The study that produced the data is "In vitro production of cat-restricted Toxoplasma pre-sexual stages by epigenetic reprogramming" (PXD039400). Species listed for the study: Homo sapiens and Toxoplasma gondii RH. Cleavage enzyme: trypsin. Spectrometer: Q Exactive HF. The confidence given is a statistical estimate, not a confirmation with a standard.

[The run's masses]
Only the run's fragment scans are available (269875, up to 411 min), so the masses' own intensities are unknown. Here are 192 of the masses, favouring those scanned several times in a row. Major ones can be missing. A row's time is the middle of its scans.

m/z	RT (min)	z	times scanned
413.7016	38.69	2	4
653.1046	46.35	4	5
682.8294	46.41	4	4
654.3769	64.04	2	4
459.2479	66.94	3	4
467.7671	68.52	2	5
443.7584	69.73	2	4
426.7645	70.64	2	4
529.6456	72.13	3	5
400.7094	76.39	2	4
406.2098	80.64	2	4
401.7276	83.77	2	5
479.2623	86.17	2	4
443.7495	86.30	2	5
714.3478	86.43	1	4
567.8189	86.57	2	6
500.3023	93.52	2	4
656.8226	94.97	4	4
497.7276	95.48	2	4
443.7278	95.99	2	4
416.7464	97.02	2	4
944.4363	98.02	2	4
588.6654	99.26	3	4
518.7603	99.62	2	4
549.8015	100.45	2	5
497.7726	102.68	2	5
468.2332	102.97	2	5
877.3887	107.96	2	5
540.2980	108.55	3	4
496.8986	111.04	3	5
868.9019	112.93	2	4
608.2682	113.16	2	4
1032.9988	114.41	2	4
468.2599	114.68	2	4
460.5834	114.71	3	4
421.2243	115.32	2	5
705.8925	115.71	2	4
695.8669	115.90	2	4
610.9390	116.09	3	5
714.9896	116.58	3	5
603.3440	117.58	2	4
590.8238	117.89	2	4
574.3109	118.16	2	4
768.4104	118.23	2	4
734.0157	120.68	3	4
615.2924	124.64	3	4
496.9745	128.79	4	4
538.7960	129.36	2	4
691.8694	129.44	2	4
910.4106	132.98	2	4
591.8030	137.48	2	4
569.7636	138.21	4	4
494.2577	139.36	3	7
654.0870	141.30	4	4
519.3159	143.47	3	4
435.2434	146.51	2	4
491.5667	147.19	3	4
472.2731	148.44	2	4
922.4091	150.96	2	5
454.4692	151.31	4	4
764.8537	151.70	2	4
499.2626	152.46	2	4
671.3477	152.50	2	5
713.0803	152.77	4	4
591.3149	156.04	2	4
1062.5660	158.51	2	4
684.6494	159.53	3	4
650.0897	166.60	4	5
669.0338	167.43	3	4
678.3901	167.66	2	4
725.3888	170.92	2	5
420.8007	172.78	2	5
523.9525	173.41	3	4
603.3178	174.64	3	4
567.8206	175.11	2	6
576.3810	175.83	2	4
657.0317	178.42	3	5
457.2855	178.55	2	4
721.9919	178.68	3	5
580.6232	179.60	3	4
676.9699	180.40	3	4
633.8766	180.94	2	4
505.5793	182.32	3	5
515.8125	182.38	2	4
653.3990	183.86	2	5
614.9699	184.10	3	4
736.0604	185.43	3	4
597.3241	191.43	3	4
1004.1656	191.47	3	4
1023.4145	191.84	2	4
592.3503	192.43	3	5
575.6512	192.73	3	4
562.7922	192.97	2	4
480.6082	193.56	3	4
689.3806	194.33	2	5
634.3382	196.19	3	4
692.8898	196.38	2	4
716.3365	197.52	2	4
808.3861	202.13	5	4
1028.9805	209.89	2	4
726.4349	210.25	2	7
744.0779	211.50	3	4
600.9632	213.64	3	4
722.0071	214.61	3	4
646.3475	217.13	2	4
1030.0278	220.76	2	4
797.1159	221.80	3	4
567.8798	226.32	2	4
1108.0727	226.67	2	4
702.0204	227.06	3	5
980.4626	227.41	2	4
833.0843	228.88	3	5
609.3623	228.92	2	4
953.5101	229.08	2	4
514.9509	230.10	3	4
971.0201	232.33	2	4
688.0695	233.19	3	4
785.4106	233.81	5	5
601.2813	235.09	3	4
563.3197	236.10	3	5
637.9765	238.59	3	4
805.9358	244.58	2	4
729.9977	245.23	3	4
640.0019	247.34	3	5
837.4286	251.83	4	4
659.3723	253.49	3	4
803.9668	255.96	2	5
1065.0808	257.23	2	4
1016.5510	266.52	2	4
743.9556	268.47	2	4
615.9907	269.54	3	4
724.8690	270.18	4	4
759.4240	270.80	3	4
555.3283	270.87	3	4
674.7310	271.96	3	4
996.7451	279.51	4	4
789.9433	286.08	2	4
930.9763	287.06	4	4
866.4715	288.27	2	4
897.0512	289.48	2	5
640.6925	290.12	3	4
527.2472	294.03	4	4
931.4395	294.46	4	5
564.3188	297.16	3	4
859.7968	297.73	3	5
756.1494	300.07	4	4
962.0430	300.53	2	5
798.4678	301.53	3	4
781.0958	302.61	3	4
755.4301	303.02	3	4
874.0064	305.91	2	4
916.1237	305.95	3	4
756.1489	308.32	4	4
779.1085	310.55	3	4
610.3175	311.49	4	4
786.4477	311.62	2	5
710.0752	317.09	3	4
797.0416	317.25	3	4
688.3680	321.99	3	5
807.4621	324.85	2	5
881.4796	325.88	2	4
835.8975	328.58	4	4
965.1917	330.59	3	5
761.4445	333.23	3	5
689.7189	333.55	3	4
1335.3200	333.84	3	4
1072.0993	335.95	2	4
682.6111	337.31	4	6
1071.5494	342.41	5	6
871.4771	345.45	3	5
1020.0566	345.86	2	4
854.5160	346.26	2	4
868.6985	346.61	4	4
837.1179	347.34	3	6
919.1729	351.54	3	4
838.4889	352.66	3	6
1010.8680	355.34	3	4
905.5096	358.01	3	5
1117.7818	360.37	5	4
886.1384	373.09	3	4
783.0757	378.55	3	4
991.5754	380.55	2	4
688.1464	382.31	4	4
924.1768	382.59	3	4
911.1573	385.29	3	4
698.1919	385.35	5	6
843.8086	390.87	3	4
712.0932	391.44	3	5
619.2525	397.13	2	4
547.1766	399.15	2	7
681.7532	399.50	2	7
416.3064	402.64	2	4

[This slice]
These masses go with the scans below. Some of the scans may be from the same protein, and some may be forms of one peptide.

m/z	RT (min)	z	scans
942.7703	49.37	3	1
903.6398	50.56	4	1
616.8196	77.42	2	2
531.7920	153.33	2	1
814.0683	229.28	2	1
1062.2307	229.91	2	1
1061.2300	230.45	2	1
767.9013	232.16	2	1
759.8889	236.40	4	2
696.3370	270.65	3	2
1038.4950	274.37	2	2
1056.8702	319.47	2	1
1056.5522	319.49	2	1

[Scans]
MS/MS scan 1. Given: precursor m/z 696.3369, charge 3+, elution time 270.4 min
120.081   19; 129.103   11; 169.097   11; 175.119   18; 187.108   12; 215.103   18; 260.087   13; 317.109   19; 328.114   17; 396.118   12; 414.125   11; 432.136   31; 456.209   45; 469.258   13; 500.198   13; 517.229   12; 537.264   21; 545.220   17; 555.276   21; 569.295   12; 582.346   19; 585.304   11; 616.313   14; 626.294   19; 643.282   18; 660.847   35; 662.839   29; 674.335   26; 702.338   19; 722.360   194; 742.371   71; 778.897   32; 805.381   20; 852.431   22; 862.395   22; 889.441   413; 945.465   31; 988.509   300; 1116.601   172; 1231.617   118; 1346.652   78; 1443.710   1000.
Matched peaks:
mz,ion
175.119,y(1)
469.258,y(3)
582.346,y(4)
742.371,y(5)
889.441,y(6)
988.509,y(7)
1116.601,y(8)
1231.617,y(9)
616.313,y(9) 2+
1346.652,y(10)
1443.710,y(11)
722.360,y(11) 2+
778.897,y(12) 2+
215.103,b(2)
187.108,a(2)
260.087,internal DGS
317.109,internal DGSG
328.114,internal PDD
456.209,internal PDDK
555.276,internal PDDKV
120.081,imm F
Sequences that fit:
* VDGSGDIPDDKVFC(cam)LFFR (confidence 99%)

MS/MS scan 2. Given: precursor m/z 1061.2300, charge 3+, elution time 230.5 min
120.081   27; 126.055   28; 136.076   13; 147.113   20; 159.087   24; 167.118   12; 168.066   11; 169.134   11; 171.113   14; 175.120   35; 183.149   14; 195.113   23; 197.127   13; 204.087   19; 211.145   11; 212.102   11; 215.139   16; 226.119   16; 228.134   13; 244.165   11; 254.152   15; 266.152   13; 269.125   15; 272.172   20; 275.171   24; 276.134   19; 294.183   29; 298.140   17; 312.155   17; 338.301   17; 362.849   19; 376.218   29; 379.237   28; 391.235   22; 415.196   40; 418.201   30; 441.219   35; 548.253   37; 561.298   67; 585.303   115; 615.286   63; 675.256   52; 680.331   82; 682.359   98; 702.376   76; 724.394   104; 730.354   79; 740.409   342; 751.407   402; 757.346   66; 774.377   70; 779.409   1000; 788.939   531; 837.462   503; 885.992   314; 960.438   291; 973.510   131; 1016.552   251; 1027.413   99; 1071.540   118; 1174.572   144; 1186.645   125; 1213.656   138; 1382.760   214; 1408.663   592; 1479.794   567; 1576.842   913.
Matched peaks:
mz,ion
147.113,y(1)
275.171,y(2)
376.218,y(3)
561.298,y(5)
1186.645,y(12)
1382.760,y(14)
1479.794,y(15)
740.409,y(15) 2+
1576.842,y(16)
788.939,y(16) 2+
837.462,y(17) 2+
885.992,y(18) 2+
418.201,b(5)
730.354,b(8)
585.303,y(12)-NH3 2+
615.286,b(7)-H2O
167.118,internal PP-CO
169.134,internal VP-CO
171.113,internal VA
195.113,internal PP
197.127,internal VP
226.119,internal QP
228.134,internal GVA
254.152,internal GVP
276.134,internal AFG
294.183,internal VPP
391.235,internal VPPP
120.081,imm F
Sequences that fit:
* AAFGASQPPPPSFGVPPPPPVGGVALLDGQTQK (confidence 90%)
Another precursor seems to contribute: LWDAEVFSTLGEAEGAEAAR [z=2] - y(1) 175.120, b(3) 415.196, y(8) 774.377, y(10) 960.438, y(12) 1174.572, y(14) 1408.663

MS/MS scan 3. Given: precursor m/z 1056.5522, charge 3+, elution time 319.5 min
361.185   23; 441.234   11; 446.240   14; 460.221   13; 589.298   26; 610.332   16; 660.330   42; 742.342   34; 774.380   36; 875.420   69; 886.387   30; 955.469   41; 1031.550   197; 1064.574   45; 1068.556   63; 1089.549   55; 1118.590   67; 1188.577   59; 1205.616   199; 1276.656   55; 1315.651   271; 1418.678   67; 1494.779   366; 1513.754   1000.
Matched peaks:
mz,ion
361.185,y(3)
589.298,y(5)
660.330,y(6)
774.380,y(7)
875.420,y(8)
1089.549,y(10)
1315.651,y(12)
1513.754,y(14)
1068.556,b(11)
441.234,internal PETL
Sequences that fit:
* LLLEGGDLAGEEELTLPTPETLTNALDGER via the M+1 peak (confidence 90%)

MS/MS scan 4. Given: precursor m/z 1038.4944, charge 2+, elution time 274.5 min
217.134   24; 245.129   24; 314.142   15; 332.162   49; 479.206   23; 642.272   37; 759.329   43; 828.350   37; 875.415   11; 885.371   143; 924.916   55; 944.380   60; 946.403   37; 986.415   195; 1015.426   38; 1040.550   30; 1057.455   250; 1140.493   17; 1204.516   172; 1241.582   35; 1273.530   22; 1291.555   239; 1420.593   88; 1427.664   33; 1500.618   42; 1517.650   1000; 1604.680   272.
Matched peaks:
mz,ion
479.206,y(4)
642.272,y(5)
828.350,y(6)
885.371,y(7)
986.415,y(8)
1057.455,y(9)
1204.516,y(10)
1291.555,y(11)
1420.593,y(12)
1517.650,y(13)
759.329,y(13) 2+
1604.680,y(14)
924.916,y(16) 2+
1273.530,y(11)-H2O
1500.618,y(13)-NH3
217.134,internal PF-CO
245.129,internal PF
332.162,internal PFS
Sequences that fit:
* LLPFSPESFATGWYSC(cam)GR via the M+1 peak (confidence 99%)

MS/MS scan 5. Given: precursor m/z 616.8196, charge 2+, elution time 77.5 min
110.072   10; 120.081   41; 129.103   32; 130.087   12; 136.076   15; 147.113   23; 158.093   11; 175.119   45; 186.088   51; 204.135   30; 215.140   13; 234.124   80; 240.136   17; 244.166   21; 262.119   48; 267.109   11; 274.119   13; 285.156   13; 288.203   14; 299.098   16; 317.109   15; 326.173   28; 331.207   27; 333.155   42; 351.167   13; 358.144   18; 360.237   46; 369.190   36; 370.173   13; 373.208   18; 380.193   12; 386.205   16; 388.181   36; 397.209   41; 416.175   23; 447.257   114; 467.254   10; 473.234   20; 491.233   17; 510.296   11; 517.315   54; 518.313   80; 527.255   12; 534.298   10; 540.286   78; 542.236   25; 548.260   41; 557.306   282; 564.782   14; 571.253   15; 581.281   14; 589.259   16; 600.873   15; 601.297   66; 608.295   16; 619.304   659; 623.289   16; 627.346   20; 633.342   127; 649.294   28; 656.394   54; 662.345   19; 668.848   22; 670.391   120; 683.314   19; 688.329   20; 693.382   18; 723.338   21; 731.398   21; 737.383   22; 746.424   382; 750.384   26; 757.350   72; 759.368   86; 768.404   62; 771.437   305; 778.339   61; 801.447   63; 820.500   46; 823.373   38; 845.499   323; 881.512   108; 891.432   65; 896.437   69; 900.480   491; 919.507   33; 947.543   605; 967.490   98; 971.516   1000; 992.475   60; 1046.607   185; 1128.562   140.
Matched peaks:
mz,ion
175.119,y(1)
331.207,y(3)
557.306,y(5)
670.391,y(6)
771.437,y(7)
900.480,y(8)
971.516,y(9)
262.119,b(2)
333.155,b(3)
158.093,y(1)-NH3
234.124,a(2)
397.209,internal LPEG
120.081,imm F
Sequences that fit:
* NFAETLPEGVR (confidence 99%)

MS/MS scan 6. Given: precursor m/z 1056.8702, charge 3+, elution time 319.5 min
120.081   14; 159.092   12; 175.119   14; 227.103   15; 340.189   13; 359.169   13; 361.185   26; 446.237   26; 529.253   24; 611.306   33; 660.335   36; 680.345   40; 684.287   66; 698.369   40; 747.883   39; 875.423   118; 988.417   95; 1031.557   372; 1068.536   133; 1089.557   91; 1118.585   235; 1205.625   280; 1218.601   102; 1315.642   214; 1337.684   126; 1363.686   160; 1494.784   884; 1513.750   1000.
Matched peaks:
mz,ion
175.119,y(1)
361.185,y(3)
660.335,y(6)
875.423,y(8)
1089.557,y(10)
1218.601,y(11)
1315.642,y(12)
1513.750,y(14)
698.369,b(7)
Sequences that fit:
* LLLEGGDLAGEEELTLPTPETLTNALDGER via the M+2 peak (confidence 90%)

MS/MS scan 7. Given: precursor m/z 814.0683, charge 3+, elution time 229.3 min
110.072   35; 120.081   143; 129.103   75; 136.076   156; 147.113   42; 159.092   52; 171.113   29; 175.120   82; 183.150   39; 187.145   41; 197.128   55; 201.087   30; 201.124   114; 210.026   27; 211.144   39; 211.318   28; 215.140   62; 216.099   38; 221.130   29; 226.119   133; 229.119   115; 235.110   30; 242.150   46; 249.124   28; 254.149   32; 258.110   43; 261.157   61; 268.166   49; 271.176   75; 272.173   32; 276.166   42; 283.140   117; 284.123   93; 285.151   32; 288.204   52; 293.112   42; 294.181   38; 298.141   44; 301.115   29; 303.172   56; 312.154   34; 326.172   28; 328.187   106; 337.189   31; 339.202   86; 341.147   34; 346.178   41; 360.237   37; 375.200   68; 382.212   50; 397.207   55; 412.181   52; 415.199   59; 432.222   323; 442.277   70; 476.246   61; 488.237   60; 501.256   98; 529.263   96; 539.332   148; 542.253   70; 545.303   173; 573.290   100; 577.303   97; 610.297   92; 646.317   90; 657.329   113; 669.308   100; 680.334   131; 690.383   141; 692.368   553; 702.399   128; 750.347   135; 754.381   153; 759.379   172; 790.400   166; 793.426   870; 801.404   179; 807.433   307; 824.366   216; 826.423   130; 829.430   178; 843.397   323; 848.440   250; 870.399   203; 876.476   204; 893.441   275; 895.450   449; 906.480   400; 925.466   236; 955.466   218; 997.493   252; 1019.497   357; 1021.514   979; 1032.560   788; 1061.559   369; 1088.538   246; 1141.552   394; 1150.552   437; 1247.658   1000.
Matched peaks:
mz,ion
147.113,y(1)
261.157,y(3)
375.200,y(4)
432.222,y(5)
545.303,y(6)
692.368,y(7)
793.426,y(8)
955.466,y(18) 2+
529.263,b(6)
925.466,b(10)
129.103,y(1)-H2O
415.199,y(5)-NH3
1141.552,b(12)-H2O
284.123,internal PAD
397.207,internal PADL
120.081,imm F
136.076,imm Y
Sequences that fit:
* AGAVETPADLAYEEDLTFLGNGGK via the M+2 peak (confidence 90%)

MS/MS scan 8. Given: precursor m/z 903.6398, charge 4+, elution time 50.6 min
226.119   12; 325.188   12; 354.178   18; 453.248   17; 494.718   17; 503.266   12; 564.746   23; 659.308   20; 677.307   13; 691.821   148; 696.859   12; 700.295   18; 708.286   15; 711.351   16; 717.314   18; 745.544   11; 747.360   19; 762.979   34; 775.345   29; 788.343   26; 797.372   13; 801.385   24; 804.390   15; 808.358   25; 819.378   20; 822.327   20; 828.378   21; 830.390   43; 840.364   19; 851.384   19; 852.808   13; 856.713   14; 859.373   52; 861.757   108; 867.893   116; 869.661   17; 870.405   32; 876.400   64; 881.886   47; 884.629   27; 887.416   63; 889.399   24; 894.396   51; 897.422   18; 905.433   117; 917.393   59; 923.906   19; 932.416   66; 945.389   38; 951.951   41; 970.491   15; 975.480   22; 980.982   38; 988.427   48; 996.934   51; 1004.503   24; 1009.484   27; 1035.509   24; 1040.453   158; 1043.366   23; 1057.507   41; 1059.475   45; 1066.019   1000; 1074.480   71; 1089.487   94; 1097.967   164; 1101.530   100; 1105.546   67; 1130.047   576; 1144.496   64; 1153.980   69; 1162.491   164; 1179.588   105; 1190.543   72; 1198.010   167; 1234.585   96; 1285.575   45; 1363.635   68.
Matched peaks:
mz,ion
747.360,y(6)
876.400,y(7)
1004.503,y(8)
1105.546,y(9)
1234.585,y(10)
1363.635,y(11)
775.345,y(13) 2+
867.893,y(15) 2+
932.416,y(16) 2+
996.934,y(17) 2+
1040.453,y(18) 2+
1097.967,y(19) 2+
1162.491,y(20) 2+
1198.010,y(21) 2+
917.393,b(8)
988.427,b(9)
494.718,b(9) 2+
1059.475,b(10)
859.373,y(7)-NH3
830.390,y(14)-H2O 2+
923.906,y(16)-NH3 2+
1153.980,y(20)-NH3 2+
564.746,b(11)-H2O 2+
700.295,b(14)-H2O 2+
Sequences that fit:
* AEESKDEQAASAAEDSEEGQDAEETKENEELSR (confidence 99%)

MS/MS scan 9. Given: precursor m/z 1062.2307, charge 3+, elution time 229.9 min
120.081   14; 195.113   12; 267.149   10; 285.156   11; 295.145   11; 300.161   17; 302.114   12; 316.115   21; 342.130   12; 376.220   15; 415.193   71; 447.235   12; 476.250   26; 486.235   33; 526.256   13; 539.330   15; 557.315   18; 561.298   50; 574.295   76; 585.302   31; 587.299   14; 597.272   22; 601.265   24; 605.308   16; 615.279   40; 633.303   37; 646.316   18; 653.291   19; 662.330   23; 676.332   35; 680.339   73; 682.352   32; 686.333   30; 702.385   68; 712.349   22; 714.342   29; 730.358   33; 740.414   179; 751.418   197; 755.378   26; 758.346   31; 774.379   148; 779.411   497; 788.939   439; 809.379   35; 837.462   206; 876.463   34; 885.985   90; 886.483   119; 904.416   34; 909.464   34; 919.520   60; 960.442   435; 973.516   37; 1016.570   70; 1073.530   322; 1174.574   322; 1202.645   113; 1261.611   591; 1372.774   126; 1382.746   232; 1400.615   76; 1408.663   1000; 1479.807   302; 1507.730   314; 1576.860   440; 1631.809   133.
Matched peaks:
mz,ion
376.220,y(3)
561.298,y(5)
676.332,y(6)
973.516,y(9)
1382.746,y(14)
1479.807,y(15)
740.414,y(15) 2+
1576.860,y(16)
788.939,y(16) 2+
837.462,y(17) 2+
885.985,y(18) 2+
633.303,b(7)
730.358,b(8)
585.302,y(12)-NH3 2+
615.279,b(7)-H2O
712.349,b(8)-H2O
809.379,b(9)-H2O
285.156,internal GGVA
415.193,internal GQTQ
476.250,internal PPPPS
486.235,internal PPSFG
120.081,imm F
886.483,y(18) 2+ 13C
Sequences that fit:
* AAFGASQPPPPSFGVPPPPPVGGVALLDGQTQK via the M+3 peak (confidence 90%)

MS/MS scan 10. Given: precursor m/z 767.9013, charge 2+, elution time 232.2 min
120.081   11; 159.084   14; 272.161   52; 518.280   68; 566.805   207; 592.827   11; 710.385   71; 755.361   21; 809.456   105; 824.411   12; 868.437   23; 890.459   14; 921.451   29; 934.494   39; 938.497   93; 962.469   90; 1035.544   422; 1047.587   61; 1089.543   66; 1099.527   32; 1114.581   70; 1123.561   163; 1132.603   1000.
Matched peaks:
mz,ion
710.385,y(6)
809.456,y(7)
938.497,y(8)
1035.544,y(9)
518.280,y(9) 2+
1132.603,y(10)
566.805,y(10) 2+
272.161,b(3)
120.081,imm F
Sequences that fit:
* SALMPPEVSSLFTR (confidence 90%)

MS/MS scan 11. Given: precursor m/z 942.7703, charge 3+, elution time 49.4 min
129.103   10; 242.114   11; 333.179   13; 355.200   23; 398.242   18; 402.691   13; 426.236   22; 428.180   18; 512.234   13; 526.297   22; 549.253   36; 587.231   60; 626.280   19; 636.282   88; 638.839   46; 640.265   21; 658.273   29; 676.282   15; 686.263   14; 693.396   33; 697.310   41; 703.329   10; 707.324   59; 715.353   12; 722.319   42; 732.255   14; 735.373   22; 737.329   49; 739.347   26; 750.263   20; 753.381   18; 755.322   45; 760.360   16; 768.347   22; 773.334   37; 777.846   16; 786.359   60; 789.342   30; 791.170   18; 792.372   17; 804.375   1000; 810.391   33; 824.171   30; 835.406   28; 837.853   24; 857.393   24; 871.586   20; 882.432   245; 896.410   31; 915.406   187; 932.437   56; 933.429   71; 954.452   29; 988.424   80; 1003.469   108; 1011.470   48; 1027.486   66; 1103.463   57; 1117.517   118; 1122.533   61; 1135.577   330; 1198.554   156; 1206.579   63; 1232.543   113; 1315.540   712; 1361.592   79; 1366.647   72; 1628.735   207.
Matched peaks:
mz,ion
333.179,y(3)
549.253,y(5)
636.282,y(6)
707.324,y(7)
804.375,y(8)
402.691,y(8) 2+
932.437,y(9)
1003.469,y(10)
1117.517,y(11)
1232.543,y(12)
1361.592,y(13)
1628.735,y(16)
1027.486,y(20) 2+
773.334,b(8)
1198.554,b(12)
1366.647,b(14)
129.103,y(1)-H2O
786.359,y(8)-H2O
915.406,y(9)-NH3
722.319,y(14)-NH3 2+
242.114,b(3)-H2O
428.180,b(5)-H2O
755.322,b(8)-H2O
355.200,internal PEK
426.236,internal PEKA
512.234,internal PAVED
587.231,internal PASSED
626.280,internal PAVEDN
Sequences that fit:
* SATEGPETPEKAPAVEDNAQPASSEDAK (confidence 90%)

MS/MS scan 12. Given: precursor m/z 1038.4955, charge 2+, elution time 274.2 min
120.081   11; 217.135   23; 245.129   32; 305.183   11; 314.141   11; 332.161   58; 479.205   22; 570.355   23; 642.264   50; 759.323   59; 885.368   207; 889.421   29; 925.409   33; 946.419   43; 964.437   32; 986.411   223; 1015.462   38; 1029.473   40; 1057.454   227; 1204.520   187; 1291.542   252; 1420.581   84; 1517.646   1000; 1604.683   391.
Matched peaks:
mz,ion
479.205,y(4)
642.264,y(5)
885.368,y(7)
986.411,y(8)
1057.454,y(9)
1204.520,y(10)
1291.542,y(11)
1420.581,y(12)
1517.646,y(13)
759.323,y(13) 2+
1604.683,y(14)
1029.473,precursor-NH3 2+
217.135,internal PF-CO
245.129,internal PF
332.161,internal PFS
120.081,imm F
Sequences that fit:
* LLPFSPESFATGWYSC(cam)GR via the M+1 peak (confidence 99%)

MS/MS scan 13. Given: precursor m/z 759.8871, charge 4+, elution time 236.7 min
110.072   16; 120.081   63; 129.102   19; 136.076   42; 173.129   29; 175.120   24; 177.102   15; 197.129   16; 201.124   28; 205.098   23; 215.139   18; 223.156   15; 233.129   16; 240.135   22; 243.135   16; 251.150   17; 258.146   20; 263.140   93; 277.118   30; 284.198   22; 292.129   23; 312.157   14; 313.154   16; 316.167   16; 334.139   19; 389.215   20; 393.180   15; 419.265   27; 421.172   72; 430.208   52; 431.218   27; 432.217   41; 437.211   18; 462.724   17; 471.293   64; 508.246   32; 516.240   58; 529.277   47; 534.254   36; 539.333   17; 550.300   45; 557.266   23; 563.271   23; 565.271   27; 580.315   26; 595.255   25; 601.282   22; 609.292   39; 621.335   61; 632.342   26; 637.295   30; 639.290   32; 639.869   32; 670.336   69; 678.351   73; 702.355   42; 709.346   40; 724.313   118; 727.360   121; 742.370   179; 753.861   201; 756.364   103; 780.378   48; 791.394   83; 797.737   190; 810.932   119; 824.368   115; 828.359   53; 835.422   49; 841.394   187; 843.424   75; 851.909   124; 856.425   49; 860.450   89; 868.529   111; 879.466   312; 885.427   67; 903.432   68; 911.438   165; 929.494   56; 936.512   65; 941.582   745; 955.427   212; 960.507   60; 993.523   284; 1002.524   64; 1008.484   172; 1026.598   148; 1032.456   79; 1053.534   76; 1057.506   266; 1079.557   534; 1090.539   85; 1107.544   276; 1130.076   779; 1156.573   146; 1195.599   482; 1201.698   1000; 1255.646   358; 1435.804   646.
Matched peaks:
mz,ion
175.120,y(1)
941.582,y(8)
471.293,y(8) 2+
1201.698,y(10)
1435.804,y(12)
810.932,y(14) 2+
879.466,y(15) 2+
993.523,y(17) 2+
1079.557,y(19) 2+
1130.076,y(20) 2+
1195.599,y(21) 2+
201.124,b(2)
258.146,b(3)
534.254,b(5)
240.135,b(3)-H2O
516.240,b(5)-H2O
841.394,b(16)-NH3 2+
173.129,a(2)
177.102,internal GF-CO
197.129,internal LT-H2O
205.098,internal GF
215.139,internal LT
223.156,internal LH-CO
243.135,internal EI
251.150,internal LH
277.118,internal FE
292.129,internal SGF
334.139,internal GFE
421.172,internal SGFE
110.072,imm H
120.081,imm F
136.076,imm Y
Sequences that fit:
* ISGFEIMTGDDLHGQPHPYPQLLTTLR (confidence 99%)

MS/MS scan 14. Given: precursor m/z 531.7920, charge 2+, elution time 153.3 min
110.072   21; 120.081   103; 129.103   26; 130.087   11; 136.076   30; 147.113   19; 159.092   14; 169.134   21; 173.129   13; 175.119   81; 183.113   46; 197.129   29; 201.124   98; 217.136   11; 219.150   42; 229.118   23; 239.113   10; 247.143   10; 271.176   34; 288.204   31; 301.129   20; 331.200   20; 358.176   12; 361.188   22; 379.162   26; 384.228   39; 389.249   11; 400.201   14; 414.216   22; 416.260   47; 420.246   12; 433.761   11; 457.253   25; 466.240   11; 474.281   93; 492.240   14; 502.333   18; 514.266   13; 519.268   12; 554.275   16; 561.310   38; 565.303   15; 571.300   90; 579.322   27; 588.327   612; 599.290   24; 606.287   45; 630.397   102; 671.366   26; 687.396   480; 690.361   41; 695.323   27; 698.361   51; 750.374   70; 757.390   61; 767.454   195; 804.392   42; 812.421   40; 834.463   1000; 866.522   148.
Matched peaks:
mz,ion
175.119,y(1)
288.204,y(2)
474.281,y(3)
588.327,y(4)
687.396,y(5)
834.463,y(6)
229.118,b(2)
271.176,y(2)-NH3
571.300,y(4)-NH3
358.176,b(3)-H2O
201.124,a(2)
219.150,internal VF-CO
247.143,internal VF
301.129,internal NW
361.188,internal FVN
400.201,internal VNW
414.216,internal NWI
120.081,imm F
159.092,imm W
Sequences that fit:
* EVFVNWIR (confidence 99%)

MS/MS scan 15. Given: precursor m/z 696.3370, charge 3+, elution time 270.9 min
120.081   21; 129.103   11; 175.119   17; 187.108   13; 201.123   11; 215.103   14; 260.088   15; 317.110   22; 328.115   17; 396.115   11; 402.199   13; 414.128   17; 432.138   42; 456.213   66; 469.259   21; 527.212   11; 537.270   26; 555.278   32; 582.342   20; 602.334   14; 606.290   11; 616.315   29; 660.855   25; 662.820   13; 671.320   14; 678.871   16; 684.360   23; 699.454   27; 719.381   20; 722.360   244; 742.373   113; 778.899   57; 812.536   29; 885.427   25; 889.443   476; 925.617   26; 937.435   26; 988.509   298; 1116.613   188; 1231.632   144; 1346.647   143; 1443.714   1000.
Same precursor as scan 1. Recurring here: scan 1's y(6), y(7), y(8), y(9), y(9) 2+, y(11), y(11) 2+ and y(12) 2+.
Matched peaks:
mz,ion
175.119,y(1)
469.259,y(3)
582.342,y(4)
742.373,y(5)
889.443,y(6)
988.509,y(7)
1116.613,y(8)
1231.632,y(9)
616.315,y(9) 2+
1443.714,y(11)
722.360,y(11) 2+
778.899,y(12) 2+
215.103,b(2)
187.108,a(2)
260.088,internal DGS
317.110,internal DGSG
328.115,internal PDD
456.213,internal PDDK
555.278,internal PDDKV
120.081,imm F
Sequences that fit:
* VDGSGDIPDDKVFC(cam)LFFR (confidence 99%)

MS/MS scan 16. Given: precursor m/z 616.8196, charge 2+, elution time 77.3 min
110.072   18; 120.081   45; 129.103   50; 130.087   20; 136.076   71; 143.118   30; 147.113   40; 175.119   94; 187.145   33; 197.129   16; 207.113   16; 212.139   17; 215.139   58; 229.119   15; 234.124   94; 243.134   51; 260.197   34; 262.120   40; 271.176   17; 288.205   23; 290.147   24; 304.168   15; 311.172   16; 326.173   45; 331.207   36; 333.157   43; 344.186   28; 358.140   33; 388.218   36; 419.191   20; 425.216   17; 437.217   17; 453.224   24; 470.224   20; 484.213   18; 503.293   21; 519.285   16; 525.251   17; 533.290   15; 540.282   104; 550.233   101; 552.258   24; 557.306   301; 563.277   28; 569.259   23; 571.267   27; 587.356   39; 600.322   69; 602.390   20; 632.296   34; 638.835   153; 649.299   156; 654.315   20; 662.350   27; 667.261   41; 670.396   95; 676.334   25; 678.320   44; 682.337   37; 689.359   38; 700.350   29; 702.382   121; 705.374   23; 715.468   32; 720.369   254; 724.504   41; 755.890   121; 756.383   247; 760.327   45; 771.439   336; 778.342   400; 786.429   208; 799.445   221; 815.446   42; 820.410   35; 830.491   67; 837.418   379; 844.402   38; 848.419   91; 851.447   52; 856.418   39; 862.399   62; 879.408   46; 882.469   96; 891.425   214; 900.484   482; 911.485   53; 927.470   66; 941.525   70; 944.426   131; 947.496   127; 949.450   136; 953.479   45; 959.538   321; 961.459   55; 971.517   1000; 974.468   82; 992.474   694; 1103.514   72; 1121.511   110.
Same precursor as scan 5 and at about the same time. Shared peaks include scan 5's b(3), y(1), y(3), y(5), y(6), y(7), y(8) and y(9).
Matched peaks:
mz,ion
175.119,y(1)
331.207,y(3)
557.306,y(5)
670.396,y(6)
771.439,y(7)
900.484,y(8)
971.517,y(9)
262.120,b(2)
333.157,b(3)
676.334,b(6)
540.282,y(5)-NH3
882.469,y(8)-H2O
234.124,a(2)
120.081,imm F
Sequences that fit:
* NFAETLPEGVR (confidence 99%)

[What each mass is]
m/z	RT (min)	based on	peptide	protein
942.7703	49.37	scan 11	SATEGPETPEKAPAVEDNAQPASSEDAK	Tyrosine specific protein phosphatases domain-containing protein (A0A7J6KE16)
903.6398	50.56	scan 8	AEESKDEQAASAAEDSEEGQDAEETKENEELSR	Tyrosine specific protein phosphatases domain-containing protein (A0A7J6KE16)
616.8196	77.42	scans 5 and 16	NFAETLPEGVR	Tyrosine specific protein phosphatases domain-containing protein (A0A7J6KE16)
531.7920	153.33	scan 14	EVFVNWIR	Tyrosine specific protein phosphatases domain-containing protein (A0A7J6KE16)
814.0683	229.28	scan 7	AGAVETPADLAYEEDLTFLGNGGK via the M+2 peak	Tyrosine specific protein phosphatases domain-containing protein (A0A7J6KE16)
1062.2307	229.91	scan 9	AAFGASQPPPPSFGVPPPPPVGGVALLDGQTQK via the M+3 peak	Tyrosine specific protein phosphatases domain-containing protein (A0A7J6KE16)
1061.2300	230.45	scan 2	AAFGASQPPPPSFGVPPPPPVGGVALLDGQTQK	Tyrosine specific protein phosphatases domain-containing protein (A0A7J6KE16)
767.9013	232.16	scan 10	SALMPPEVSSLFTR	Tyrosine specific protein phosphatases domain-containing protein (A0A7J6KE16)
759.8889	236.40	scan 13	ISGFEIMTGDDLHGQPHPYPQLLTTLR	Tyrosine specific protein phosphatases domain-containing protein (A0A7J6KE16)
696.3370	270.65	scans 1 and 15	VDGSGDIPDDKVFC(cam)LFFR	Tyrosine specific protein phosphatases domain-containing protein (A0A7J6KE16)
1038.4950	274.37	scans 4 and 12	LLPFSPESFATGWYSC(cam)GR via the M+1 peak	Tyrosine specific protein phosphatases domain-containing protein (A0A7J6KE16)
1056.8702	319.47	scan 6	LLLEGGDLAGEEELTLPTPETLTNALDGER via the M+2 peak	Tyrosine specific protein phosphatases domain-containing protein (A0A7J6KE16)
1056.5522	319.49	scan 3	LLLEGGDLAGEEELTLPTPETLTNALDGER via the M+1 peak	Tyrosine specific protein phosphatases domain-containing protein (A0A7J6KE16)

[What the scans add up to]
- Scans 1, 2, 3, 4, 5, 6, 7, 8, 9, 10, 11, 12, 13, 14, 15 and 16: 11 peptides of Tyrosine specific protein phosphatases domain-containing protein (TGRH88_017350, A0A7J6KE16, Toxoplasma gondii). These scans cover residues 198-230, 358-368, 448-499, 530-547, 559-576, 647-654, 667-680, 684-713, 774-806 and 853-879 of its 1918 residues.